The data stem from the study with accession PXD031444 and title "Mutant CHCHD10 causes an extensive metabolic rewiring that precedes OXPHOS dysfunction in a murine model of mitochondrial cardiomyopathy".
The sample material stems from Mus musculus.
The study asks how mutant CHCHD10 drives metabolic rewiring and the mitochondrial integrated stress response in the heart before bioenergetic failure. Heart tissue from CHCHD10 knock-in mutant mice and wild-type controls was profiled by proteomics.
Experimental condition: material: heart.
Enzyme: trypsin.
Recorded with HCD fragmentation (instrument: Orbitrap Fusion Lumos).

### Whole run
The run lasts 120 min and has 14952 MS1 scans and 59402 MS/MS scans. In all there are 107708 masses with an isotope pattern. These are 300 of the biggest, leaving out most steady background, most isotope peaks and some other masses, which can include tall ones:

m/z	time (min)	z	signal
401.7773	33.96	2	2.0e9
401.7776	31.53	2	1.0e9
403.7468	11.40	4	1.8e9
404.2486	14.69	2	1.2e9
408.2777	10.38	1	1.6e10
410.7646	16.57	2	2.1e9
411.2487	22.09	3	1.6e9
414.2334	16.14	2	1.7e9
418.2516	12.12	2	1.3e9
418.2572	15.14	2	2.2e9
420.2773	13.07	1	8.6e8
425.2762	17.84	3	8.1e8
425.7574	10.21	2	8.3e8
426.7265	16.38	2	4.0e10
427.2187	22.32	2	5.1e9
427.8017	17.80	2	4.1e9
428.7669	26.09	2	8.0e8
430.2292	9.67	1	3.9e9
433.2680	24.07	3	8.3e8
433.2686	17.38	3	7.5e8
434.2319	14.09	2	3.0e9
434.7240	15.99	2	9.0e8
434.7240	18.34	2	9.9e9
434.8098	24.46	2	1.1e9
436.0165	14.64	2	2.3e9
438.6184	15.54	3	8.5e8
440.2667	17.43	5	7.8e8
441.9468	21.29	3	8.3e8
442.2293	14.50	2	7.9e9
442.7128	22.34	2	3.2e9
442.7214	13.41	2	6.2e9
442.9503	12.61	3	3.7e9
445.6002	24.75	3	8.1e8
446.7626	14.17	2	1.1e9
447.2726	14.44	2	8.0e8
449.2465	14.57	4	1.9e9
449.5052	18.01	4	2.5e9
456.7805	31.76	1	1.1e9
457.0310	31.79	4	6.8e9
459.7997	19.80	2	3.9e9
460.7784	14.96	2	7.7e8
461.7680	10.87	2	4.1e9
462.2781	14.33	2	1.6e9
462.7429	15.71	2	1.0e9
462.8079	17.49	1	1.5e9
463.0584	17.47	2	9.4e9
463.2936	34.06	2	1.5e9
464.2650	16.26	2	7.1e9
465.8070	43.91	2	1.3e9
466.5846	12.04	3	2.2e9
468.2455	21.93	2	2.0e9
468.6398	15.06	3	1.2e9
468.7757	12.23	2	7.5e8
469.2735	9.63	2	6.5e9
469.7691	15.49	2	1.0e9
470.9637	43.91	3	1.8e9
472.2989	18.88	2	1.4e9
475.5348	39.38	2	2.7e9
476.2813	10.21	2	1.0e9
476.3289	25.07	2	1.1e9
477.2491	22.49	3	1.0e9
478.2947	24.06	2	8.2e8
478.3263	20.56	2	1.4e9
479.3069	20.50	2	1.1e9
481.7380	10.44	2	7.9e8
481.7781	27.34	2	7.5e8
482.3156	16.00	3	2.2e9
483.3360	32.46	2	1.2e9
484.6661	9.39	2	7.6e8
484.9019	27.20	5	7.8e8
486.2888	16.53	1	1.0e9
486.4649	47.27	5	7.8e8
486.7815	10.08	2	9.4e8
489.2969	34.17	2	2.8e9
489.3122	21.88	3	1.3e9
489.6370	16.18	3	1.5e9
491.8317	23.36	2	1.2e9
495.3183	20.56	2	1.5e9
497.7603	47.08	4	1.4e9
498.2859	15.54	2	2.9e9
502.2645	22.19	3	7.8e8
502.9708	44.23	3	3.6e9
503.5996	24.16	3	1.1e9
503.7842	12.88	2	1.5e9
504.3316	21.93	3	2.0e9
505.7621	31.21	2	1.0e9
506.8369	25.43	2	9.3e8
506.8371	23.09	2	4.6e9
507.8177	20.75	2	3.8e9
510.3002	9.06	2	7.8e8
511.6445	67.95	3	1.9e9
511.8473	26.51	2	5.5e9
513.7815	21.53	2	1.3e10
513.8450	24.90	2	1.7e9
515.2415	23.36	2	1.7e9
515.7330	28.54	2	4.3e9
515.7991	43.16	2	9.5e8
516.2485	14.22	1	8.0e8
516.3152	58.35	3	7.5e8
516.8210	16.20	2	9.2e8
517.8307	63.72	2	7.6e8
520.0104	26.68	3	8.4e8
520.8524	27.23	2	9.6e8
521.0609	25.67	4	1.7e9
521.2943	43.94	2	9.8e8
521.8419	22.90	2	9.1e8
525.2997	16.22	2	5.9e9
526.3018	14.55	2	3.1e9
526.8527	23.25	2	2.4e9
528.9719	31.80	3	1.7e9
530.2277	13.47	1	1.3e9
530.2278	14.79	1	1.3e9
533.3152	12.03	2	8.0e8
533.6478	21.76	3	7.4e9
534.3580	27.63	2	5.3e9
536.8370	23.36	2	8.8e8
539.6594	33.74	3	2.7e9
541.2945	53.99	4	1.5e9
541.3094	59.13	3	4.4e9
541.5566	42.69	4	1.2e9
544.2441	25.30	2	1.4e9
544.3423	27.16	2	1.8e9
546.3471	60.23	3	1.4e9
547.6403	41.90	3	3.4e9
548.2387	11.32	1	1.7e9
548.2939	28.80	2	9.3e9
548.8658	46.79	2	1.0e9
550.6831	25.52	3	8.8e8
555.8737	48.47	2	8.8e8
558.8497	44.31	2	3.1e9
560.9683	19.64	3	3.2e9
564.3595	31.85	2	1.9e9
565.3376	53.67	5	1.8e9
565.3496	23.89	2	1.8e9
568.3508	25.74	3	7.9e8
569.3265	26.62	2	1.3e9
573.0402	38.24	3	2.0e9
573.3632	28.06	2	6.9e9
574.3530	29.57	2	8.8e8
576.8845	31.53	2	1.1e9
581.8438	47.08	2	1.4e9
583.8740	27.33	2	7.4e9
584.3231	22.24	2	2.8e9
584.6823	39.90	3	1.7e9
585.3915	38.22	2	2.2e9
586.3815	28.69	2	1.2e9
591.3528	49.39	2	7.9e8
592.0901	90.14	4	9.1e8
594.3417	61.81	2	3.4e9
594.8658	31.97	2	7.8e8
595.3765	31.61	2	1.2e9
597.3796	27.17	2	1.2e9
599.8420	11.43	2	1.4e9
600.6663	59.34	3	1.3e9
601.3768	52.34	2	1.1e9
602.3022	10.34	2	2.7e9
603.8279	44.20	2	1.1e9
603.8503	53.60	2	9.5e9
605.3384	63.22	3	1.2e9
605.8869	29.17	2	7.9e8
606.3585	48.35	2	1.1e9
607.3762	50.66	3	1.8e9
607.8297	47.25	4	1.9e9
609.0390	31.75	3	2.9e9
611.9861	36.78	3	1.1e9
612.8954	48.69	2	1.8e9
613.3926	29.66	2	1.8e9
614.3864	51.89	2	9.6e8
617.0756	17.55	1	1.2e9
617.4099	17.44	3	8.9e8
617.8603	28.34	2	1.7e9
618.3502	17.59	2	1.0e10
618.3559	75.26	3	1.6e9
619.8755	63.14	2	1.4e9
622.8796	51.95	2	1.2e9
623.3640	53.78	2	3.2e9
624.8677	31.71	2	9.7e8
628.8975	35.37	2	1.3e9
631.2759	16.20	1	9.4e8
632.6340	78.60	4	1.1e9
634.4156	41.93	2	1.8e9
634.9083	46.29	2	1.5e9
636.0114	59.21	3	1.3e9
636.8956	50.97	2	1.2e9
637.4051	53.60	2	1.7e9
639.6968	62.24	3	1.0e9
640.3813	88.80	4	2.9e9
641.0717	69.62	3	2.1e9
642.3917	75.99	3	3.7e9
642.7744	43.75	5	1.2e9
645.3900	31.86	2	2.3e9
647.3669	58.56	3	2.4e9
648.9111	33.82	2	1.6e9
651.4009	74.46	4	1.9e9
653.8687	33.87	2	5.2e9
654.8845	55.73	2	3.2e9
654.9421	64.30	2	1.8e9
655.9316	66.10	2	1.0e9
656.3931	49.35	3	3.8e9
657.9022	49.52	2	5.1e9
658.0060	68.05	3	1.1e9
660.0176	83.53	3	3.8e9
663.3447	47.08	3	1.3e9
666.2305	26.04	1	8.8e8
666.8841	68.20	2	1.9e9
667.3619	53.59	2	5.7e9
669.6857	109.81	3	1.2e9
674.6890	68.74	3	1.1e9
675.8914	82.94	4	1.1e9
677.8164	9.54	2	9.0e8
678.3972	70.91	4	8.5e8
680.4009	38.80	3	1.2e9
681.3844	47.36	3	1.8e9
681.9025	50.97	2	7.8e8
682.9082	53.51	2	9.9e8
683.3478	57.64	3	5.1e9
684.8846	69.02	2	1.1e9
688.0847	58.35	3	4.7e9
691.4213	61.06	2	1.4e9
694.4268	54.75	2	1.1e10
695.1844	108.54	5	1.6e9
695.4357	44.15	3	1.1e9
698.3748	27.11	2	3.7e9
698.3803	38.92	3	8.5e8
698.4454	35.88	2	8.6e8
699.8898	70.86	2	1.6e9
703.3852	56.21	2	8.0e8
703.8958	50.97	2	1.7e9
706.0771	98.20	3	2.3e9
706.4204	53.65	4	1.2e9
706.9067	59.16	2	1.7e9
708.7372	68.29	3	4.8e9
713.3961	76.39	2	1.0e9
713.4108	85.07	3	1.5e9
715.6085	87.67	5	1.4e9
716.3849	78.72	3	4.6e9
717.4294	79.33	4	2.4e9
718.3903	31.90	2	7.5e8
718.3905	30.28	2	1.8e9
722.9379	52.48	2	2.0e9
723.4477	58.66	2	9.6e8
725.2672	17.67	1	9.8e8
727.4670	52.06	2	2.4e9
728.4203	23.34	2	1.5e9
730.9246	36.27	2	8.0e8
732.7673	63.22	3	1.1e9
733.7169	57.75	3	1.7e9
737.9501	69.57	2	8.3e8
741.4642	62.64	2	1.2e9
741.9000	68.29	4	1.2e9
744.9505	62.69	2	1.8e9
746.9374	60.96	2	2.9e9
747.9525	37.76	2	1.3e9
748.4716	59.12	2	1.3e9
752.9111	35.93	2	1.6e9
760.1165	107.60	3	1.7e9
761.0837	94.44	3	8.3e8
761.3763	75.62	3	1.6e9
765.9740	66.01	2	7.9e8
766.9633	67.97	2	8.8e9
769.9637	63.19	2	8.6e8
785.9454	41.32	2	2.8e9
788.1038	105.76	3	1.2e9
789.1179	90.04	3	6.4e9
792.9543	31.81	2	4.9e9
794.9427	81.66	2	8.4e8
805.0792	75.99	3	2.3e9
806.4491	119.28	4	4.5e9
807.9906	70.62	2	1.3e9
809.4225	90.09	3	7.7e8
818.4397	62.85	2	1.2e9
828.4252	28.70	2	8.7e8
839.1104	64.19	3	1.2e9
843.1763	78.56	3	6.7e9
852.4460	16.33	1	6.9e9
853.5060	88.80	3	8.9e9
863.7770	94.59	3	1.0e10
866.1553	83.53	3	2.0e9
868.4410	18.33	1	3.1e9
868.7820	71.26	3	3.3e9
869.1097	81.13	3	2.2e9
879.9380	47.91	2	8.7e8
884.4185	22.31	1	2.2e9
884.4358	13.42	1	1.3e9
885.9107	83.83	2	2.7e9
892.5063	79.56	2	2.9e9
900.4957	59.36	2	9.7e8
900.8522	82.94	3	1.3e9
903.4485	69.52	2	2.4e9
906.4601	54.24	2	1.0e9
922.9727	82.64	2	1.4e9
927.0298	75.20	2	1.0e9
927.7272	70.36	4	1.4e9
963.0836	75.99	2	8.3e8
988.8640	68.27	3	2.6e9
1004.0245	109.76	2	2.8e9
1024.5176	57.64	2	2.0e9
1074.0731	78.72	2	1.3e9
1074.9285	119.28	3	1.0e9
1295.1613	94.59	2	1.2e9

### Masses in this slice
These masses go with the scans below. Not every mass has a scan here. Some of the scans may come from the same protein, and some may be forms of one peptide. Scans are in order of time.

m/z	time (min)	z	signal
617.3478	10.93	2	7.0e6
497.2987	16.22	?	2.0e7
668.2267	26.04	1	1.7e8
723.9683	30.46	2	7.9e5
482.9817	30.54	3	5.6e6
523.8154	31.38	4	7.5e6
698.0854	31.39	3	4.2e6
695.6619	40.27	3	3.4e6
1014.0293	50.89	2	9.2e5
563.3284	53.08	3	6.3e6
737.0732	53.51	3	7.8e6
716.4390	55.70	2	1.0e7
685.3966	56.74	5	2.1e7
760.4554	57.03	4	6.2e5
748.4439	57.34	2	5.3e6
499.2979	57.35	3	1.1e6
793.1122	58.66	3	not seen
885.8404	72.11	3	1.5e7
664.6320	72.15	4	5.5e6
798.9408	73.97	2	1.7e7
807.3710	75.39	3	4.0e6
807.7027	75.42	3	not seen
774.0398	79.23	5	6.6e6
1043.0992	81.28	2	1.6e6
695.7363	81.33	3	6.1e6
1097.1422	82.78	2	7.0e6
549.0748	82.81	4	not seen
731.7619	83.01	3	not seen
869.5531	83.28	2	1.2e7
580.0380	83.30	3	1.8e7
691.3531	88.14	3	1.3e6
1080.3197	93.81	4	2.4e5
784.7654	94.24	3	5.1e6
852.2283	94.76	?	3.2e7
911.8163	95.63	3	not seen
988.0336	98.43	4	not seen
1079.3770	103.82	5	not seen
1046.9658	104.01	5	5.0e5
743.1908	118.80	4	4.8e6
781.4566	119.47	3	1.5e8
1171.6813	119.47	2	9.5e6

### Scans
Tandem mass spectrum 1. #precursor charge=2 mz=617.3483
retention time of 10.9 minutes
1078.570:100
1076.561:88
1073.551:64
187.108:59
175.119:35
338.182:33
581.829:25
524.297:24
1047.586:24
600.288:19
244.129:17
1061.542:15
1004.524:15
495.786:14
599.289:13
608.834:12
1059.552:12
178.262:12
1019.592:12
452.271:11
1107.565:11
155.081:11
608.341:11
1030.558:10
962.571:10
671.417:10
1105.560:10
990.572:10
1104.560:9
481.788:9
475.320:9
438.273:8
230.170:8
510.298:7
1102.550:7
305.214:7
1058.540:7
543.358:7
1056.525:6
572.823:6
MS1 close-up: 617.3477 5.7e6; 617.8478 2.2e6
Possible sequences:
* [TMTpro]-RVQQSSGPA 0.98
Ions assigned: 187.108 (y2), 244.129 (y3), 305.214 (whole tag), 452.271 (b5++), 495.786 (b6++), 524.297 (b7++), 543.358 (b2-NH3), 572.823 (b8++), 608.341 (p-H2O++), 608.834 (p-NH3++), 671.417 (b3-NH3), 962.571 (a6), 990.572 (b6), 1019.592 (a7), 1030.558 (b7-NH3), 1047.586 (b7)

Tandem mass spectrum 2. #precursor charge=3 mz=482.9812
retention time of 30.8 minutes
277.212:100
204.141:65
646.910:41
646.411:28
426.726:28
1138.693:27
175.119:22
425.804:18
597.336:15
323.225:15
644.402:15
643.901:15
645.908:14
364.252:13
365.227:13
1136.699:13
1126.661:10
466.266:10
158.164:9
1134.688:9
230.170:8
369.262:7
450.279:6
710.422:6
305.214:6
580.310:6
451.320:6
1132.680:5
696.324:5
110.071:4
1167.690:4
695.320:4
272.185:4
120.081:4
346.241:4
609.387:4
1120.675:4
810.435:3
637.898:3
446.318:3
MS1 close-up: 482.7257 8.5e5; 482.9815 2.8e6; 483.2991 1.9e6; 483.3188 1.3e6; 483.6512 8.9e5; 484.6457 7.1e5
Possible sequences:
* [TMTpro]-K[TMTpro]LPPVER 0.90
Ions assigned: 175.119 (y1), 305.214 (whole tag), 369.262 (b1++), 425.804 (b2++), 580.310 (y5-NH3), 597.336 (y5), 710.422 (y6)

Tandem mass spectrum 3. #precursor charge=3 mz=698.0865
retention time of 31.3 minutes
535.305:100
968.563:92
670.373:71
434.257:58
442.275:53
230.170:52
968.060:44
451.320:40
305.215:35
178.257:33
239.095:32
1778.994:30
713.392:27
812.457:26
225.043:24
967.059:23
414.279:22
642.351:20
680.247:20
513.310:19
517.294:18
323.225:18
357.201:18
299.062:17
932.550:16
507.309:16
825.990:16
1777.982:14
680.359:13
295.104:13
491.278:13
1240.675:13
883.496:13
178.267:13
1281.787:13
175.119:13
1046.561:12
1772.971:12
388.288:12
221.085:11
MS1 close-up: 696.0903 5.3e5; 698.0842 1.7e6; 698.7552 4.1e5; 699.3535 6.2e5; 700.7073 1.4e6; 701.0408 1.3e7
Possible sequences:
* [TMTpro]-HAEAVAYYK[TMTpro]K[TMTpro] 0.99
Ions assigned: 305.215 (whole tag), 357.201 (b4++), 414.279 (a1), 442.275 (b1), 451.320 (y1), 513.310 (b2), 642.351 (b3), 713.392 (b4), 812.457 (b5), 825.990 (y9++), 883.496 (b6), 1046.561 (b7)

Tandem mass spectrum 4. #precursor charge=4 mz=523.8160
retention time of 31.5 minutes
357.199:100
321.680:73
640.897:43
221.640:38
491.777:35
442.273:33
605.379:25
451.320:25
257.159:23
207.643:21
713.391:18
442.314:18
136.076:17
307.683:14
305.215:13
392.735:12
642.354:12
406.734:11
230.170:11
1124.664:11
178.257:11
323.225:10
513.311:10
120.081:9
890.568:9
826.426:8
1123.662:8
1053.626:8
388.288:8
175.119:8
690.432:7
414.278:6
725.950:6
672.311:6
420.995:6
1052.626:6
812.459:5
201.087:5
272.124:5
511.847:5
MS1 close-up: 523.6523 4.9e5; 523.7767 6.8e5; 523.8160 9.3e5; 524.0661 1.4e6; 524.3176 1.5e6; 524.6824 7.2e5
Same neutral mass as scan 3, at another charge and at about the same time. Recurring here: scan 3's b1, b2, b3, b4, b4++, b5 and y1.
Possible sequences:
* [TMTpro]-HAEAVAYYK[TMTpro]K[TMTpro] 0.99
Ions assigned: 136.076 (imm Y), 201.087 (int AE), 221.640 (b1++), 257.159 (b2++), 272.124 (int AEA), 305.215 (whole tag), 321.680 (b3++), 357.199 (b4++), 406.734 (b5++), 414.278 (a1), 442.273 (b1), 442.314 (y2++), 451.320 (y1), 513.311 (b2), 605.379 (y4++), 640.897 (y5++), 642.354 (b3), 690.432 (y6++), 713.391 (b4), 725.950 (y7++), 812.459 (b5)

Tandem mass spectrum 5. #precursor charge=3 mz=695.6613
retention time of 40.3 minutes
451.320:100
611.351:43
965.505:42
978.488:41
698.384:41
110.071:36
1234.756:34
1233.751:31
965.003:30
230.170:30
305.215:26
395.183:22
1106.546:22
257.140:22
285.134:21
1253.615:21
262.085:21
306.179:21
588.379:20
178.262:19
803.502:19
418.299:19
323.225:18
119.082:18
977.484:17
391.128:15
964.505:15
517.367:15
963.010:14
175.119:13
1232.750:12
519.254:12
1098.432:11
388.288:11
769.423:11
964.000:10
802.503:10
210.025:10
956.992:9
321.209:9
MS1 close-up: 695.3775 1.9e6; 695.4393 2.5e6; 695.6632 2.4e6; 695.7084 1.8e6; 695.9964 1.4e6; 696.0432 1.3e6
Possible sequences:
* TC[Carbamidomethyl]EWIHDSSLSASC[Carbamidomethyl]K[TMTpro] 0.90
Ions assigned: 110.071 (imm H), 262.085 (b2), 305.215 (whole tag), 306.179 (y2++), 391.128 (b3), 451.320 (y1), 611.351 (y2), 698.384 (y3), 769.423 (y4), 1098.432 (b9-H2O)

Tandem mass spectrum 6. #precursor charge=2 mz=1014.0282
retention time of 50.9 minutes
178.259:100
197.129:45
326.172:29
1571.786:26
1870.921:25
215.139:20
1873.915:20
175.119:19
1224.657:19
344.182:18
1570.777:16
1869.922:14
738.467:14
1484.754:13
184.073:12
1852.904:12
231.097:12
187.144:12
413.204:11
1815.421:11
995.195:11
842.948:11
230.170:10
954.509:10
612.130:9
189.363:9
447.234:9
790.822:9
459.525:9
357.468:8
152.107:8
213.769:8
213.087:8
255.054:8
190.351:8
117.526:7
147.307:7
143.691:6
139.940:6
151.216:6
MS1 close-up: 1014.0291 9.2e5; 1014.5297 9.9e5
Possible sequences:
* LTELSMQDEELMK[TMTpro]R 0.90
Ions assigned: 175.119 (y1), 187.144 (a2), 197.129 (b2-H2O), 215.139 (b2), 326.172 (b3-H2O), 344.182 (b3), 738.467 (y3), 1224.657 (y7), 1570.777 (y10), 1571.786 (y10 13C)

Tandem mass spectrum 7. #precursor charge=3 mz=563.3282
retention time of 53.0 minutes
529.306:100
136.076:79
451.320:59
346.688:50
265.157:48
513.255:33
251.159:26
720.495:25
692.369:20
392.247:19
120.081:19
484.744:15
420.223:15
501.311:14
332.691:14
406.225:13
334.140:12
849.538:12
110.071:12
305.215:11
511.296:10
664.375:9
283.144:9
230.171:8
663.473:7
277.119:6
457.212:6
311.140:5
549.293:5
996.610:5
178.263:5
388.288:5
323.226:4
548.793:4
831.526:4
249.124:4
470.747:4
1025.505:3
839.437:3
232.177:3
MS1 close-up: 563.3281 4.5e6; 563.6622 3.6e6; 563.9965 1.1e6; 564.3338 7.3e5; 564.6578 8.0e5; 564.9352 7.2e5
Possible sequences:
* [TMTpro]-SHYFEGVLK[TMTpro] 0.99
Ions assigned: 110.071 (imm H), 120.081 (imm F), 136.076 (imm Y), 249.124 (int FE-CO), 265.157 (b2++), 277.119 (int FE), 283.144 (int YF-CO), 305.215 (whole tag), 311.140 (int YF), 334.140 (int FEG), 346.688 (b3++), 392.247 (b1), 420.223 (b4++), 451.320 (y1), 484.744 (b5++), 501.311 (a2), 511.296 (b2-H2O), 513.255 (b6++), 529.306 (b2), 663.473 (y3), 664.375 (a3), 692.369 (b3), 720.495 (y4), 831.526 (y5-H2O), 839.437 (b4), 849.538 (y5), 996.610 (y6), 1025.505 (b6)

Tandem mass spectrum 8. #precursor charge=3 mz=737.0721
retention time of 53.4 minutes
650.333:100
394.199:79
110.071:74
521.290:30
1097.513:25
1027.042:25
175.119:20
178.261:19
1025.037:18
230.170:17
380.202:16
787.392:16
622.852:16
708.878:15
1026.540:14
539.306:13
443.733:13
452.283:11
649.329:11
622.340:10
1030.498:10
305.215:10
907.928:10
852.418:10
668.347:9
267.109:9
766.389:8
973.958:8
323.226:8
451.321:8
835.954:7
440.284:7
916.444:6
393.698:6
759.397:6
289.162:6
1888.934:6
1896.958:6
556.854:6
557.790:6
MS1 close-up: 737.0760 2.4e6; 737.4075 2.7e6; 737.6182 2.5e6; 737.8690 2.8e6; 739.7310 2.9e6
Possible sequences:
* [TMTpro]-FIK[TMTpro]DNWEELHNR 0.99
Ions assigned: 110.071 (imm H), 175.119 (y1), 289.162 (y2), 305.215 (whole tag), 452.283 (b1), 539.306 (y4), 556.854 (b4++), 650.333 (y5-H2O), 668.347 (y5), 835.954 (b8++), 1097.513 (y8)

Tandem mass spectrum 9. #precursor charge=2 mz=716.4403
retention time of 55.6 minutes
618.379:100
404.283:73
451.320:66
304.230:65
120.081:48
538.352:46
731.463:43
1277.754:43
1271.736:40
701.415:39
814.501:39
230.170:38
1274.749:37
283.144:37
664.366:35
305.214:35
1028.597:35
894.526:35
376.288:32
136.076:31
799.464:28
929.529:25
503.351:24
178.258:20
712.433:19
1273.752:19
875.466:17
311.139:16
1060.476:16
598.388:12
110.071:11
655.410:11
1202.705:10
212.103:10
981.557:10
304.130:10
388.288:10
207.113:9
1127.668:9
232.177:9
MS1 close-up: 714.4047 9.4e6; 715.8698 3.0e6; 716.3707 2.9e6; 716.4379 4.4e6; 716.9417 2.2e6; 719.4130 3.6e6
Possible sequences:
* [TMTpro]-VVDIYSK[TMTpro] 0.99
Ions assigned: 136.076 (imm Y), 305.214 (whole tag), 376.288 (a1), 404.283 (b1), 451.320 (y1), 503.351 (b2), 538.352 (y2), 618.379 (b3), 701.415 (y3), 731.463 (b4), 814.501 (y4), 894.526 (b5), 929.529 (y5), 981.557 (b6), 1028.597 (y6)

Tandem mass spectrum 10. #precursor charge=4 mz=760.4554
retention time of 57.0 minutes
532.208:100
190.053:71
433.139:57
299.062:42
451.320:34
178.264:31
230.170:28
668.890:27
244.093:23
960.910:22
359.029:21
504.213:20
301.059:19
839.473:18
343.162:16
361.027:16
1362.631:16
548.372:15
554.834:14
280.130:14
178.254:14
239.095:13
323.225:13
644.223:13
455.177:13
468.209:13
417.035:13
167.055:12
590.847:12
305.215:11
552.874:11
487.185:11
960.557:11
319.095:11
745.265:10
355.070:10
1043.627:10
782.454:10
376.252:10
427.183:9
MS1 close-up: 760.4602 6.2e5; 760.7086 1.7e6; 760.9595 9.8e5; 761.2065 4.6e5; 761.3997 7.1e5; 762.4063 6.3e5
Possible sequences:
* [TMTpro]-NK[TMTpro]QELDINNITTYK[TMTpro]K[TMTpro] 0.90
Ions assigned: 305.215 (whole tag), 451.320 (y1), 554.834 (b4++), 668.890 (b6++), 782.454 (b8++), 839.473 (b9++)

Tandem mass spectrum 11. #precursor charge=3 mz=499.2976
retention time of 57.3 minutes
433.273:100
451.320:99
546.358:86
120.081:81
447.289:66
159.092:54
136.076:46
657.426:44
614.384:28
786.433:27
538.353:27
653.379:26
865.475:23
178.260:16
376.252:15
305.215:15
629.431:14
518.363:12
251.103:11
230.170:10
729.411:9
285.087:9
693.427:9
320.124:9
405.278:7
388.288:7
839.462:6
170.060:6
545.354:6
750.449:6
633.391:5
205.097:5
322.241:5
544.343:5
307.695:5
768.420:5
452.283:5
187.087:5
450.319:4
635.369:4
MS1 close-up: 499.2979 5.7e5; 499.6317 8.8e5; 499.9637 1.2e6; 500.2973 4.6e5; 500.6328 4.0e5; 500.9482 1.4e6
Possible sequences:
* [TMTpro]-AAPLWDSK[TMTpro] 0.99
Ions assigned: 159.092 (imm W), 305.215 (whole tag), 376.252 (b1), 447.289 (b2), 451.320 (y1), 538.353 (y2), 544.343 (b3), 629.431 (a4), 635.369 (y3-H2O), 653.379 (y3), 657.426 (b4), 839.462 (y4)

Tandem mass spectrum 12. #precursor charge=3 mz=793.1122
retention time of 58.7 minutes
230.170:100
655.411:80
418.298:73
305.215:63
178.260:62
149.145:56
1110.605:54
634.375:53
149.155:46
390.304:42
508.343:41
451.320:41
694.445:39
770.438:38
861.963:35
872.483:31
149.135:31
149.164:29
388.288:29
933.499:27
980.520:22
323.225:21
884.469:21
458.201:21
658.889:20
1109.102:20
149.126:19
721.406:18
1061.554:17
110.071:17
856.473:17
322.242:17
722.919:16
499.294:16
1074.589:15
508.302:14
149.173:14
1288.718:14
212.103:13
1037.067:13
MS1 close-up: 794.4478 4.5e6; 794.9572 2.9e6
Possible sequences:
* [TMTpro]-ITDSYK[TMTpro]QYDFGK[TMTpro] 0.99
Ions assigned: 305.215 (whole tag), 390.304 (a1), 418.298 (b1), 451.320 (y1), 508.343 (y2), 634.375 (b3), 655.411 (y3), 658.889 (b6++), 721.406 (b4), 722.919 (b7++), 770.438 (y4), 856.473 (a5), 861.963 (b9++), 872.483 (y9++), 884.469 (b5), 933.499 (y5), 980.520 (y11++), 1061.554 (y6)

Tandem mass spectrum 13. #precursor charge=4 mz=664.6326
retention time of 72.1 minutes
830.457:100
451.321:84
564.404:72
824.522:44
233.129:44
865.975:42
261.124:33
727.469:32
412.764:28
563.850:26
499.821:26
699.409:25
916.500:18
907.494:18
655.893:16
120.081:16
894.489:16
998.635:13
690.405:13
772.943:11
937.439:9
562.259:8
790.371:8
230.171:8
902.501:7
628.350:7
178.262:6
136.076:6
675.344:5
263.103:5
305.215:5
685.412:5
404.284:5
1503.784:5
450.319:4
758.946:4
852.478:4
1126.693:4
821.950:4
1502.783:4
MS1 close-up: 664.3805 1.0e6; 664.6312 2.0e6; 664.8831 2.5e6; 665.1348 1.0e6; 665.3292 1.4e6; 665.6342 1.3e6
Possible sequences:
* [TMTpro]-VIRPLDQPSSFDATPYIK[TMTpro] 0.99
Ions assigned: 120.081 (imm F), 136.076 (imm Y), 233.129 (int PY-CO), 261.124 (int PY), 263.103 (int FD), 305.215 (whole tag), 404.284 (b1), 412.764 (y4++), 451.321 (y1), 499.821 (b6++), 563.850 (b7++), 564.404 (y2), 655.893 (b9++), 690.405 (b10-H2O++), 699.409 (b10++), 727.469 (y3), 772.943 (b11++), 821.950 (b12-NH3++), 824.522 (y4), 830.457 (b12++), 865.975 (b13++), 907.494 (b14-H2O++), 916.500 (b14++), 998.635 (b6), 1126.693 (b7)

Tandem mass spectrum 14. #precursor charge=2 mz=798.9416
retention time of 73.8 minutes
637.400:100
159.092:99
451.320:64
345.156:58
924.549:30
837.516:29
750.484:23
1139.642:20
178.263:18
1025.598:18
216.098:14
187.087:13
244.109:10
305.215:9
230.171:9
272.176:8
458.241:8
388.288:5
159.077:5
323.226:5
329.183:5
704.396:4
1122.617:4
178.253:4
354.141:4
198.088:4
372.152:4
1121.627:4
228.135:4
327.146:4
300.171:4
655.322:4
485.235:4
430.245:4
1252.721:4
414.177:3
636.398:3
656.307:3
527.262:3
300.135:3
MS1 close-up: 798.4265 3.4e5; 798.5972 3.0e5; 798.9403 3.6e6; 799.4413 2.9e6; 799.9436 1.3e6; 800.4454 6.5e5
Possible sequences:
* TGWINTSSIWK[TMTpro] 0.99
Ions assigned: 159.077 (b2), 159.092 (imm W), 198.088 (int NT-H2O), 216.098 (int NT), 228.135 (int IN), 244.109 (int GW), 272.176 (int WI-CO), 300.171 (int WI), 305.215 (whole tag), 327.146 (b3-H2O), 329.183 (int INT), 345.156 (b3), 430.245 (a4), 451.320 (y1), 458.241 (b4), 637.400 (y2), 655.322 (b6-H2O), 656.307 (b6-NH3), 750.484 (y3), 837.516 (y4), 924.549 (y5), 1025.598 (y6), 1121.627 (y7-H2O), 1122.617 (y7-NH3), 1139.642 (y7), 1252.721 (y8)

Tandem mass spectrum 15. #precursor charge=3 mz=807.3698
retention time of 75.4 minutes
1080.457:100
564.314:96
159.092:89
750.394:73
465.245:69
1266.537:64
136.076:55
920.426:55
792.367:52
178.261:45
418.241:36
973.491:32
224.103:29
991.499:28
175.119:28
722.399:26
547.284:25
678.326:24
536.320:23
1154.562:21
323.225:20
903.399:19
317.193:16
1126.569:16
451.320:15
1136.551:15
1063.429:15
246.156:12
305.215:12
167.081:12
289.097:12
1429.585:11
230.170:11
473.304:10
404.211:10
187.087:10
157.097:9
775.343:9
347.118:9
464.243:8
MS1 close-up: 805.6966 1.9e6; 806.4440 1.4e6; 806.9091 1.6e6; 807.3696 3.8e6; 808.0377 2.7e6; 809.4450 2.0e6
Possible sequences:
* [TMTpro]-C[Carbamidomethyl]VWGPSYWC[Carbamidomethyl]QNMETAAR 0.99
Ions assigned: 136.076 (imm Y), 159.092 (imm W), 175.119 (y1), 246.156 (y2), 289.097 (int C[Carbamidomethyl]Q), 305.215 (whole tag), 317.193 (y3), 347.118 (int WC[Carbamidomethyl]), 418.241 (y4), 465.245 (b1), 536.320 (a2), 547.284 (y5), 564.314 (b2), 678.326 (y6), 722.399 (a3), 750.394 (b3), 775.343 (y7-NH3), 792.367 (y7), 903.399 (y8-NH3), 920.426 (y8), 973.491 (b6-H2O), 991.499 (b6), 1063.429 (y9-NH3), 1080.457 (y9), 1126.569 (a7), 1136.551 (b7-H2O), 1154.562 (b7), 1266.537 (y10)

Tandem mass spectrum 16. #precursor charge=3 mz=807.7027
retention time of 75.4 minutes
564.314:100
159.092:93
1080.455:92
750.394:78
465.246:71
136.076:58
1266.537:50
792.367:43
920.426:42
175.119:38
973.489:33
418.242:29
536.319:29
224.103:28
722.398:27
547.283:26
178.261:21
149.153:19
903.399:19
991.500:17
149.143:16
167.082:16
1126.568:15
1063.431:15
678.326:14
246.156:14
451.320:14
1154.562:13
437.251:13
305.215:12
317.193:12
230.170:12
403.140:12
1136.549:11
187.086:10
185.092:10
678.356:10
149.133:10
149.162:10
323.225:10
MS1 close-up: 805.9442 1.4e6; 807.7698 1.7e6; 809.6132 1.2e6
Possible sequences:
* [TMTpro]-C[Carbamidomethyl]VWGPSYWC[Carbamidomethyl]QNMETAAR as its M+1 isotope 0.99
Ions assigned: 136.076 (imm Y), 159.092 (imm W), 167.082 (int PS-H2O), 175.119 (y1), 185.092 (int PS), 246.156 (y2), 305.215 (whole tag), 317.193 (y3), 403.140 (int C[Carbamidomethyl]QN), 418.242 (y4), 437.251 (a1), 465.246 (b1), 536.319 (a2), 547.283 (y5), 564.314 (b2), 678.326 (y6), 722.398 (a3), 750.394 (b3), 792.367 (y7), 903.399 (y8-NH3), 920.426 (y8), 973.489 (b6-H2O), 991.500 (b6), 1063.431 (y9-NH3), 1080.455 (y9), 1126.568 (a7), 1136.549 (b7-H2O), 1154.562 (b7), 1266.537 (y10)

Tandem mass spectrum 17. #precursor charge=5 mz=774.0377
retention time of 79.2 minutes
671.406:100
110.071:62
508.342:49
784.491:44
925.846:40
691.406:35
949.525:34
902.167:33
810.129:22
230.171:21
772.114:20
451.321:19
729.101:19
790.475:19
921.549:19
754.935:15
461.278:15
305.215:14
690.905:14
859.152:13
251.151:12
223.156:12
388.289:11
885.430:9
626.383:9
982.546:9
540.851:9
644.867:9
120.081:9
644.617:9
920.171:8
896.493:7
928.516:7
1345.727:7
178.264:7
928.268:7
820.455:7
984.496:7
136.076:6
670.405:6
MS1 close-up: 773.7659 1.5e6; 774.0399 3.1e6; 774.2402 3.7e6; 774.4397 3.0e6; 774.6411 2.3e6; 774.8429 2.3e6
Possible sequences:
* [TMTpro]-LK[TMTpro]TEGNEQMK[TMTpro]LENFEAAVHLYGK[TMTpro] 0.99
Ions assigned: 110.071 (imm H), 120.081 (imm F), 136.076 (imm Y), 223.156 (int HL-CO), 251.151 (int HL), 305.215 (whole tag), 451.321 (y1), 461.278 (y5++), 508.342 (y2), 540.851 (b4++), 626.383 (b6++), 671.406 (y3), 690.905 (b7++), 691.406 (b10+++), 729.101 (b11+++), 754.935 (b8++), 772.114 (b12+++), 784.491 (y4), 810.129 (b13+++), 820.455 (b9++), 859.152 (b14+++), 902.167 (b15+++), 921.549 (y5), 925.846 (b16+++), 949.525 (b17+++), 982.546 (b18+++)

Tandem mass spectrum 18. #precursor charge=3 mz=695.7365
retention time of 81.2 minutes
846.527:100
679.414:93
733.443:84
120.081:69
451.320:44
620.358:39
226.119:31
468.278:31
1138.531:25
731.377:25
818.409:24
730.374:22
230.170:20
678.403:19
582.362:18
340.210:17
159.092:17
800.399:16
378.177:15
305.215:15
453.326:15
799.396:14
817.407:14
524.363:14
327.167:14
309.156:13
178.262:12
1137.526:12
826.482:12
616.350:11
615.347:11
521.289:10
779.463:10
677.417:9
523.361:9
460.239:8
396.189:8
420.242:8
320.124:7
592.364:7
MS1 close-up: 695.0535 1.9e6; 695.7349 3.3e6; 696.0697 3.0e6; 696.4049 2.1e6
Possible sequences:
* [TMTpro]-DTVLLPQTSFPMK[TMTpro] 0.99
Ions assigned: 120.081 (imm F), 226.119 (int PQ), 305.215 (whole tag), 309.156 (int PQT-H2O), 327.167 (int PQT), 340.210 (y3++), 420.242 (b1), 451.320 (y1), 521.289 (b2), 582.362 (y2), 592.364 (a3), 620.358 (b3), 679.414 (y3), 733.443 (b4), 826.482 (y4), 846.527 (b5)

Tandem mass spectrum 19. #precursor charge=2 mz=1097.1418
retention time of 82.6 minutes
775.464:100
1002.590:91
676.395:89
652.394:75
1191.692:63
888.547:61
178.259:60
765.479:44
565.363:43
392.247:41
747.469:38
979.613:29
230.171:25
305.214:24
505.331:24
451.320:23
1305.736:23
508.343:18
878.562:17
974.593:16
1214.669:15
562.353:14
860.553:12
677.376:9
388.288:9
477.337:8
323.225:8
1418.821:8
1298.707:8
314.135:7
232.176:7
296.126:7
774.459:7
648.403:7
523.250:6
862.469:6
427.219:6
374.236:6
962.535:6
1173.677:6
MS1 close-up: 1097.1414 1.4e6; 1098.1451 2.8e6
Possible sequences:
* [TMTpro]-SLGNVINPDTIISGGK[TMTpro] 0.99
Ions assigned: 296.126 (int PDT-H2O), 305.214 (whole tag), 314.135 (int PDT), 392.247 (b1), 427.219 (int PDTI), 451.320 (y1), 477.337 (a2), 505.331 (b2), 508.343 (y2), 562.353 (b3), 565.363 (y3), 648.403 (a4), 652.394 (y4), 676.395 (b4), 747.469 (y5-H2O), 765.479 (y5), 775.464 (b5), 860.553 (y6-H2O), 878.562 (y6), 888.547 (b6), 974.593 (a7), 979.613 (y7), 1002.590 (b7), 1173.677 (y9-H2O), 1191.692 (y9), 1214.669 (b9), 1305.736 (y10), 1418.821 (y11)

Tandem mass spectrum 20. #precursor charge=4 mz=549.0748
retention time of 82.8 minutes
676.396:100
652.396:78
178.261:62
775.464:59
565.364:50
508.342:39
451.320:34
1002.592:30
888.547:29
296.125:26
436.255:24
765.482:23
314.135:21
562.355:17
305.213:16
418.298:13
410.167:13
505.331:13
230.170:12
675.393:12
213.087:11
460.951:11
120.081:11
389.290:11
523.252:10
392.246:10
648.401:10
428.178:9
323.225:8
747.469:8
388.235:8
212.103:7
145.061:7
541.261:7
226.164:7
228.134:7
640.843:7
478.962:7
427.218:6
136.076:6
The same neutral mass as scan 19, in a different charge state and at about the same time. Recurring here: scan 19's b5, b6, b7, y1, y2, y3, y4 and y5.
Possible sequences:
* [TMTpro]-SLGNVINPDTIISGGK[TMTpro] 0.99
Ions assigned: 145.061 (int SG), 212.103 (int NP), 213.087 (int PD), 226.164 (y1++), 228.134 (int IN), 296.125 (int PDT-H2O), 305.213 (whole tag), 314.135 (int PDT), 392.246 (b1), 427.218 (int PDTI), 428.178 (int NPDT), 451.320 (y1), 505.331 (b2), 508.342 (y2), 562.355 (b3), 565.364 (y3), 648.401 (a4), 652.396 (y4), 676.396 (b4), 747.469 (y5-H2O), 765.482 (y5), 775.464 (b5), 888.547 (b6), 1002.592 (b7)

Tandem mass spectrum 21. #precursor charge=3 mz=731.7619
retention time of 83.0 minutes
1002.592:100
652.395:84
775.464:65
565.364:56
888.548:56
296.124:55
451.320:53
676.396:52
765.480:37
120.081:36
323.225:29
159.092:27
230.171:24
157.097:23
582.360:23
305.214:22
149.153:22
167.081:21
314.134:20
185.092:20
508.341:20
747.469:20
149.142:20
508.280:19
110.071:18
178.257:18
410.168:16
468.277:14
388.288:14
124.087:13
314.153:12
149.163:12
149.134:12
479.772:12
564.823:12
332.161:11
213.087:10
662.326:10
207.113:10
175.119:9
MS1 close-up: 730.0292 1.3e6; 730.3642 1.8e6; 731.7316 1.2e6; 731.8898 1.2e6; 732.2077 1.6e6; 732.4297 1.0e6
The same neutral mass as scan 19, in a different charge state and at about the same time. The peaks in common include scan 19's b5, b6, b7, y1, y2, y3, y4 and y5.
Possible sequences:
* [TMTpro]-SLGNVINPDTIISGGK[TMTpro] 0.99
Ions assigned: 185.092 (int PD-CO), 213.087 (int PD), 296.124 (int PDT-H2O), 305.214 (whole tag), 314.134 (int PDT), 451.320 (y1), 508.341 (y2), 565.364 (y3), 652.395 (y4), 676.396 (b4), 747.469 (y5-H2O), 765.480 (y5), 775.464 (b5), 888.548 (b6), 1002.592 (b7)

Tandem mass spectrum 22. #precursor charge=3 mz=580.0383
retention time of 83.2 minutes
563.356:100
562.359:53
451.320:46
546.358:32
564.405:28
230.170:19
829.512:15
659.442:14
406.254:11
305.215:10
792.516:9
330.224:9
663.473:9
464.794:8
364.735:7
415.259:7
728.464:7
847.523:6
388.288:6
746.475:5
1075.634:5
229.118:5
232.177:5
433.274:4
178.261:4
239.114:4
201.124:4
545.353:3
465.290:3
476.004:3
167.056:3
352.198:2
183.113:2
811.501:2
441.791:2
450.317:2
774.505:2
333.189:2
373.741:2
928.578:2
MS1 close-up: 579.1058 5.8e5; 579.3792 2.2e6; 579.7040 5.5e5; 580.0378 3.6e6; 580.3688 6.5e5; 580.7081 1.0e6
Possible sequences:
* [TMTpro]-AGIISTVEVLK[TMTpro] 0.99
Ions assigned: 183.113 (int IS-H2O), 201.124 (int IS), 229.118 (int VE), 305.215 (whole tag), 415.259 (b2-H2O), 433.274 (b2), 451.320 (y1), 546.358 (b3), 564.405 (y2), 659.442 (b4), 663.473 (y3), 728.464 (b5-H2O), 746.475 (b5), 774.505 (y4-H2O), 792.516 (y4), 829.512 (b6-H2O), 847.523 (b6), 928.578 (b7-H2O), 1075.634 (b8)

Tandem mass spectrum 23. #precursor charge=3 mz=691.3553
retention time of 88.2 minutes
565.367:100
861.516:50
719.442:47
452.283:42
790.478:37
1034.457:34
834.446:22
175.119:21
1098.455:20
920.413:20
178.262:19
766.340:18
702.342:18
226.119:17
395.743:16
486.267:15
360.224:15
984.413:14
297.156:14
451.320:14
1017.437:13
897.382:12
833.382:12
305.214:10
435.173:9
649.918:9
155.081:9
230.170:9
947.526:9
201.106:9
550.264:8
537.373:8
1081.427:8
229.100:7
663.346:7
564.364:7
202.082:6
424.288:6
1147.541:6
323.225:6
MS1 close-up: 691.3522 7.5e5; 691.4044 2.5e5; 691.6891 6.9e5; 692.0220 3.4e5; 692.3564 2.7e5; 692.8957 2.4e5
Possible sequences:
* [TMTpro]-FIPGAALNSMTDM[Oxidation]LDR 0.99
Ions assigned: 155.081 (int PG), 175.119 (y1), 202.082 (int NS), 226.119 (int PGA), 297.156 (int PGAA), 305.214 (whole tag), 424.288 (a1), 452.283 (b1), 486.267 (y4-CH4SO), 537.373 (a2), 550.264 (y4), 565.367 (b2), 702.342 (y6-CH4SO), 719.442 (b4), 766.340 (y6), 790.478 (b5), 833.382 (y7-CH4SO), 861.516 (b6), 897.382 (y7), 920.413 (y8-CH4SO), 984.413 (y8), 1034.457 (y9-CH4SO), 1081.427 (y9-NH3), 1098.455 (y9), 1147.541 (y10-CH4SO)

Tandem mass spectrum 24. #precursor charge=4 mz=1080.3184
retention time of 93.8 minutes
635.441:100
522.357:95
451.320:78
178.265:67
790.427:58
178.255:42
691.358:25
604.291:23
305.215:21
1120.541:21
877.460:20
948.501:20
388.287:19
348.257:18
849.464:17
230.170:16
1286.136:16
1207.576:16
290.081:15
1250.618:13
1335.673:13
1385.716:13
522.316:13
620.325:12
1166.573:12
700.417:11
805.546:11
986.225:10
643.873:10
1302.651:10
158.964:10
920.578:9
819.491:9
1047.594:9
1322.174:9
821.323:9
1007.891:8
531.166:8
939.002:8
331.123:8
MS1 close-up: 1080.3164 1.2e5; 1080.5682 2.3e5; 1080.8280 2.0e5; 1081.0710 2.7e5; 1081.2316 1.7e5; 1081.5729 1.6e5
Possible sequences:
* [TMTpro]-EGEAVSAGDSLC[Carbamidomethyl]EIETDK[TMTpro]AVVTLDANDDGILAK[TMTpro] 0.90
Ions assigned: 290.081 (int C[Carbamidomethyl]E), 305.215 (whole tag), 331.123 (int SAGD), 451.320 (y1), 522.357 (y2), 620.325 (b3), 635.441 (y3), 691.358 (b4), 790.427 (b5), 805.546 (y5), 849.464 (a6), 877.460 (b6), 920.578 (y6), 948.501 (b7), 1120.541 (b9), 1207.576 (b10), 1250.618 (b18++), 1286.136 (b19++), 1302.651 (b11-H2O), 1335.673 (b20++)

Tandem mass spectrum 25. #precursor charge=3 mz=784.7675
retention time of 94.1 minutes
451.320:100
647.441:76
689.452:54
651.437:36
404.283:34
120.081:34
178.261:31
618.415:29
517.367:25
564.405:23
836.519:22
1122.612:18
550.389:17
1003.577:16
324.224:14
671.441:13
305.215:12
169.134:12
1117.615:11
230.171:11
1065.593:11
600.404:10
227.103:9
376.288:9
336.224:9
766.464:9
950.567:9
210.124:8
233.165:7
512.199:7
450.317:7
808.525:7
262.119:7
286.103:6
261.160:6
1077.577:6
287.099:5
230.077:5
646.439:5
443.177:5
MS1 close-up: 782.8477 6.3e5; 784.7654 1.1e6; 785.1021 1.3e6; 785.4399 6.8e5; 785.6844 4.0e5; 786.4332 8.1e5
Possible sequences:
* FLLGNLTGFNPETDSVPVK[TMTpro] 0.80
Ions assigned: 120.081 (imm F), 233.165 (a2), 261.160 (b2), 305.215 (whole tag), 324.224 (y3++), 443.177 (int PETD), 451.320 (y1), 550.389 (y2), 647.441 (y3), 1077.577 (b10)

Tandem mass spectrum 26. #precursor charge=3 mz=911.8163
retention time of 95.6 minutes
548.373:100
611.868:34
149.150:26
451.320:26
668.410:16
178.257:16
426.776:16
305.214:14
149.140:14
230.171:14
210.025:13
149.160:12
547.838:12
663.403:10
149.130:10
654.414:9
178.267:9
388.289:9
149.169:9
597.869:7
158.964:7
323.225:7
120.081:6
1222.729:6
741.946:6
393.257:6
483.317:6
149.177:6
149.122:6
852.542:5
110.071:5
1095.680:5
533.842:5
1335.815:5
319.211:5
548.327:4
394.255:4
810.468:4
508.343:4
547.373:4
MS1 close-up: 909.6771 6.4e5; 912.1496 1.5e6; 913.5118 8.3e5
Possible sequences: no peptide assigned

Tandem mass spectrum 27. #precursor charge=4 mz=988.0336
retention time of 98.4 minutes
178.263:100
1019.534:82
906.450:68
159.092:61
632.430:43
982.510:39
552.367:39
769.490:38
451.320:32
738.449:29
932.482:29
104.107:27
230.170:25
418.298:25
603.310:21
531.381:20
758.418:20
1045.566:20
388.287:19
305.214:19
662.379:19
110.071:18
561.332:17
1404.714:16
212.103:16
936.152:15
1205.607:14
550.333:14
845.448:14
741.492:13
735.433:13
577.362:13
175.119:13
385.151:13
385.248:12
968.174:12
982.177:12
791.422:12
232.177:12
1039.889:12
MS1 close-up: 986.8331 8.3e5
Possible sequences:
* [TMTpro]-NAATEDLWESLESASGK[TMTpro]PIAAVM[Oxidation]NTWTK[TMTpro] 0.90
Ions assigned: 159.092 (imm W), 305.214 (whole tag), 451.320 (y1), 552.367 (y2), 561.332 (b3), 577.362 (int SGK[TMTpro]), 662.379 (b4), 738.449 (y3), 791.422 (b5), 906.450 (b6), 1019.534 (b7), 1205.607 (b8)

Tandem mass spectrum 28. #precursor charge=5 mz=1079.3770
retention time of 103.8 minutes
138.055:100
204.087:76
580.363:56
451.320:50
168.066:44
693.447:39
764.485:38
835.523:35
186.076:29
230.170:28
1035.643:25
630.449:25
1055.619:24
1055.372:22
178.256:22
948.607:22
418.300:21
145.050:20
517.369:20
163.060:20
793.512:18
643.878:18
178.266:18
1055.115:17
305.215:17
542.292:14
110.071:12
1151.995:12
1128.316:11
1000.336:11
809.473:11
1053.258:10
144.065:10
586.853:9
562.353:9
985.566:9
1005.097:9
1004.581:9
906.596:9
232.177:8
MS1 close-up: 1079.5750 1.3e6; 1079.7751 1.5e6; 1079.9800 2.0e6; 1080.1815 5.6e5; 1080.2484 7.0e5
Possible sequences: none found

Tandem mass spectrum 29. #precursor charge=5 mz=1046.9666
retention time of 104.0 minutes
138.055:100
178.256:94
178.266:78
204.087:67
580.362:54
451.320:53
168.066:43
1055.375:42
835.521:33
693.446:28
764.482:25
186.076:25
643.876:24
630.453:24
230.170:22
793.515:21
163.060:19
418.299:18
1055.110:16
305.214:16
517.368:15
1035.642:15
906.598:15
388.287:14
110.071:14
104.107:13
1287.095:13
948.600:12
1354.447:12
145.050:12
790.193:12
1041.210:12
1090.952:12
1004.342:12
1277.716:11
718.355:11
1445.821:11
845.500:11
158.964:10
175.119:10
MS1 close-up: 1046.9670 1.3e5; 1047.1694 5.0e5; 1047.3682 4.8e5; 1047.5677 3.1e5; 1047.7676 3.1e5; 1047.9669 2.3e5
Possible sequences:
* [TMTpro]-LVLYLEHNLEK[TMTpro]N[Glycan:HexNAc2Hex5]STK[TMTpro]EEILAALEK[TMTpro] 0.90
Ions assigned: 110.071 (imm H), 138.055 (HexNAc fragment oxonium), 168.066 (HexNAc-2H2O oxonium), 186.076 (HexNAc-H2O oxonium), 204.087 (HexNAc oxonium), 305.214 (whole tag), 418.299 (b1), 451.320 (y1), 517.368 (b2), 580.362 (y2), 630.453 (b3), 643.876 (b8++), 693.446 (y3), 764.482 (y4), 793.515 (b4), 835.521 (y5), 906.598 (b5), 948.600 (y6), 1004.342 (Y0++++), 1035.642 (b6), 1055.110 (Y1++++)

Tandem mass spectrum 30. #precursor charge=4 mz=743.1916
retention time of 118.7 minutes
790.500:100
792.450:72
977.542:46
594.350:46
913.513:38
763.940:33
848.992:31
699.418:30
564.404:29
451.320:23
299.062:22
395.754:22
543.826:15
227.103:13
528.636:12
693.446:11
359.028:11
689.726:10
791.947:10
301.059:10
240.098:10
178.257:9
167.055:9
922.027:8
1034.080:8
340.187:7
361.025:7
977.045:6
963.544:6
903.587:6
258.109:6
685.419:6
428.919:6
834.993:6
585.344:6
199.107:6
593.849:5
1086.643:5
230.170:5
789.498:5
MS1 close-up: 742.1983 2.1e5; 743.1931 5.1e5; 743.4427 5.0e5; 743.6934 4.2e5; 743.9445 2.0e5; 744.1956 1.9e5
Possible sequences:
* [TMTpro]-SFK[TMTpro]DTPLEGLEQLLPELK[TMTpro] 0.99
Ions assigned: 199.107 (int TP), 227.103 (int PE), 240.098 (int EQ-H2O), 258.109 (int EQ), 340.187 (int PLE), 395.754 (y4++), 451.320 (y1), 543.826 (b4++), 564.404 (y2), 585.344 (b5-H2O++), 594.350 (b5++), 685.419 (y9-NH3++), 693.446 (y3), 699.418 (b7++), 763.940 (b8++), 790.500 (y4), 792.450 (b9++), 834.993 (y12-NH3++), 848.992 (b10++), 903.587 (y5), 913.513 (b11++), 977.542 (b12++), 1034.080 (b13++), 1086.643 (b4)

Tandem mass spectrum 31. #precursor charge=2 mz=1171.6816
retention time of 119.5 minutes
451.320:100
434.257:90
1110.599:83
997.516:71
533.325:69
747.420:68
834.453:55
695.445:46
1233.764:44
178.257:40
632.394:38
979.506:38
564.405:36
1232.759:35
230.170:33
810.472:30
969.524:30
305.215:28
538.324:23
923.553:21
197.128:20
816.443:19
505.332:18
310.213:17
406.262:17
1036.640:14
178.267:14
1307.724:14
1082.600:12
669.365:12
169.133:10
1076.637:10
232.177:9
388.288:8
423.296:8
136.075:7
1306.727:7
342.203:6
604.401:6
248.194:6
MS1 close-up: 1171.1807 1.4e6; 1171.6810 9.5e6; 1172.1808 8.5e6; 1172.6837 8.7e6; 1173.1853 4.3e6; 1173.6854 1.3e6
Possible sequences:
* [TMTpro]-EVVDSYLPVILDMIK[TMTpro] 0.99
Ions assigned: 136.075 (imm Y), 169.133 (int PV-CO), 197.128 (int PV), 305.215 (whole tag), 310.213 (int LPV), 342.203 (int ILD), 406.262 (a1), 423.296 (int LPVI), 434.257 (b1), 451.320 (y1), 505.332 (a2), 533.325 (b2), 538.324 (int PVILD), 564.405 (y2), 604.401 (a3), 632.394 (b3), 669.365 (int PVILDM), 695.445 (y3), 747.420 (b4), 810.472 (y4), 816.443 (b5-H2O), 834.453 (b5), 923.553 (y5), 969.524 (a6), 979.506 (b6-H2O), 997.516 (b6), 1036.640 (y6), 1082.600 (a7), 1110.599 (b7), 1232.759 (y8), 1233.764 (y8 13C), 1306.727 (b9)

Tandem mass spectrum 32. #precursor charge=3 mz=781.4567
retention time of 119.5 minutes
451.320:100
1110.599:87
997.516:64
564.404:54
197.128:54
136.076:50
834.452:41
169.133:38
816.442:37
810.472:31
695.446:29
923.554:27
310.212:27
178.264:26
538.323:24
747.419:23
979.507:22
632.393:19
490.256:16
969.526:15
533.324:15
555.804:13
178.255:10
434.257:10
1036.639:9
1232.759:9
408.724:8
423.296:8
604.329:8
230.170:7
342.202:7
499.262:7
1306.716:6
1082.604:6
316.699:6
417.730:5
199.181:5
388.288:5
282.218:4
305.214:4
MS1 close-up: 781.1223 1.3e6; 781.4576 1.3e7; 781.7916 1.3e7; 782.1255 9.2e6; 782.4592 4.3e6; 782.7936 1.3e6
The same neutral mass as scan 31, in a different charge state and at about the same time. The peaks in common include scan 31's b9, y1, y2, y3, y4, y5, y6 and y8.
Possible sequences:
* [TMTpro]-EVVDSYLPVILDMIK[TMTpro] 0.99
Ions assigned: 136.076 (imm Y), 169.133 (int PV-CO), 197.128 (int PV), 305.214 (whole tag), 310.212 (int LPV), 342.202 (int ILD), 423.296 (int LPVI), 434.257 (b1), 451.320 (y1), 533.324 (b2), 538.323 (int PVILD), 564.404 (y2), 632.393 (b3), 695.446 (y3), 747.419 (b4), 810.472 (y4), 816.442 (b5-H2O), 834.452 (b5), 923.554 (y5), 969.526 (a6), 979.507 (b6-H2O), 997.516 (b6), 1036.639 (y6), 1082.604 (a7), 1110.599 (b7), 1232.759 (y8), 1306.716 (b9)

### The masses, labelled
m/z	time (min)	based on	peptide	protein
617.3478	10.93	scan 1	[TMTpro]-RVQQSSGPA	Timm10
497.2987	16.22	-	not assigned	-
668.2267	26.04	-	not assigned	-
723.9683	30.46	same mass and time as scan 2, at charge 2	[TMTpro]-K[TMTpro]LPPVER	Tmem143
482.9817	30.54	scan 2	[TMTpro]-K[TMTpro]LPPVER	Tmem143
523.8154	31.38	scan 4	[TMTpro]-HAEAVAYYK[TMTpro]K[TMTpro]	Sgta
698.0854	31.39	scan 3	[TMTpro]-HAEAVAYYK[TMTpro]K[TMTpro]	Sgta
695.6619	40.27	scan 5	TC[Carbamidomethyl]EWIHDSSLSASC[Carbamidomethyl]K[TMTpro]	Psap
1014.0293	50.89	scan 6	LTELSMQDEELMK[TMTpro]R	Timm10
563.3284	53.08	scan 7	[TMTpro]-SHYFEGVLK[TMTpro]	Prkag1
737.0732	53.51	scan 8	[TMTpro]-FIK[TMTpro]DNWEELHNR	Npepps
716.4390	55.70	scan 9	[TMTpro]-VVDIYSK[TMTpro]	Prkag1 (or a close relative)
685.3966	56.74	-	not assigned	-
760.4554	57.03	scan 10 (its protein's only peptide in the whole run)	[TMTpro]-NK[TMTpro]QELDINNITTYK[TMTpro]K[TMTpro]	Calb1 (rests on one peptide)
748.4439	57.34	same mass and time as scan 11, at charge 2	[TMTpro]-AAPLWDSK[TMTpro]	Prkag1 (or a close relative)
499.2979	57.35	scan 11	[TMTpro]-AAPLWDSK[TMTpro]	Prkag1 (or a close relative)
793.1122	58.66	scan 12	[TMTpro]-ITDSYK[TMTpro]QYDFGK[TMTpro]	Iars2
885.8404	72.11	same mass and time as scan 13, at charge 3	[TMTpro]-VIRPLDQPSSFDATPYIK[TMTpro]	Cand1
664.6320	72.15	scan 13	[TMTpro]-VIRPLDQPSSFDATPYIK[TMTpro]	Cand1
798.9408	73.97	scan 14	TGWINTSSIWK[TMTpro]	Iars2
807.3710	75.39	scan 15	[TMTpro]-C[Carbamidomethyl]VWGPSYWC[Carbamidomethyl]QNMETAAR	Psap
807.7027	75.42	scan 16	[TMTpro]-C[Carbamidomethyl]VWGPSYWC[Carbamidomethyl]QNMETAAR as its M+1 isotope	Psap
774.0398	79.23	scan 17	[TMTpro]-LK[TMTpro]TEGNEQMK[TMTpro]LENFEAAVHLYGK[TMTpro]	Sgta
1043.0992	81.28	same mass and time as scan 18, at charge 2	[TMTpro]-DTVLLPQTSFPMK[TMTpro]	Iars2
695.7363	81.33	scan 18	[TMTpro]-DTVLLPQTSFPMK[TMTpro]	Iars2
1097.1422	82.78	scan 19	[TMTpro]-SLGNVINPDTIISGGK[TMTpro]	Iars2
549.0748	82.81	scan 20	[TMTpro]-SLGNVINPDTIISGGK[TMTpro]	Iars2
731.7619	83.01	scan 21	[TMTpro]-SLGNVINPDTIISGGK[TMTpro]	Iars2
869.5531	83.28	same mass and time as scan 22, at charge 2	[TMTpro]-AGIISTVEVLK[TMTpro]	Npepps
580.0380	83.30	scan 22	[TMTpro]-AGIISTVEVLK[TMTpro]	Npepps
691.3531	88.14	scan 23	[TMTpro]-FIPGAALNSMTDM[Oxidation]LDR	Iars2
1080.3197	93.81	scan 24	[TMTpro]-EGEAVSAGDSLC[Carbamidomethyl]EIETDK[TMTpro]AVVTLDANDDGILAK[TMTpro]	Pdhx
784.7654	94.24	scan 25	FLLGNLTGFNPETDSVPVK[TMTpro] (uncertain)	Iars2, if the peptide is right
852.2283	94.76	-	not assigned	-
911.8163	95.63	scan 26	not assigned	-
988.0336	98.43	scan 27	[TMTpro]-NAATEDLWESLESASGK[TMTpro]PIAAVM[Oxidation]NTWTK[TMTpro]	Npepps
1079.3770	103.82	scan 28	not assigned	-
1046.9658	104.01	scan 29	[TMTpro]-LVLYLEHNLEK[TMTpro]N[Glycan:HexNAc2Hex5]STK[TMTpro]EEILAALEK[TMTpro]	Psap
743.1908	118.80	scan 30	[TMTpro]-SFK[TMTpro]DTPLEGLEQLLPELK[TMTpro]	Tmem143
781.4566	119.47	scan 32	[TMTpro]-EVVDSYLPVILDMIK[TMTpro]	Psap
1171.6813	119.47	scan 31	[TMTpro]-EVVDSYLPVILDMIK[TMTpro]	Psap

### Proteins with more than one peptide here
- Scans 1 and 6: 2 peptides of Mitochondrial import inner membrane translocase subunit Tim10 (Timm10, P62073). These scans cover residues 69-90 of its 90 residues.
- Scans 2 and 30: 2 peptides of Transmembrane protein 143 (Tmem143, Q8VD26). These scans cover residues 223-229 and 250-267 of its 458 residues.
- Scans 3, 4 and 17: 2 peptides of Small glutamine-rich tetratricopeptide repeat-containing protein alpha (Sgta, Q8BJU0). These scans cover residues 95-117 and 176-185 of its 315 residues.
- Scans 5, 15, 16, 29, 31 and 32: 4 peptides of Prosaposin (Psap, Q61207). These scans cover residues 93-122, 448-471 and 528-544 of its 557 residues.
- Scans 7, 9 and 11: 3 peptides of 5'-AMP-activated protein kinase subunit gamma-1 (Prkag1, O54950). These scans cover residues 70-77, 236-242 and 269-277 of its 330 residues. 2 of the peptides could also come from a close relative.
- Scans 8, 22 and 27: 3 peptides of Puromycin-sensitive aminopeptidase (Npepps, Q11011). These scans cover residues 473-500, 629-639 and 831-842 of its 920 residues.
- Scans 12, 14, 18, 19, 20, 21 and 23: 5 peptides of Isoleucine--tRNA ligase, mitochondrial (Iars2, Q8BIJ6). These scans cover residues 62-74, 501-516, 668-683, 770-781 and 861-871 of its 1012 residues. Scan 25 may belong here too.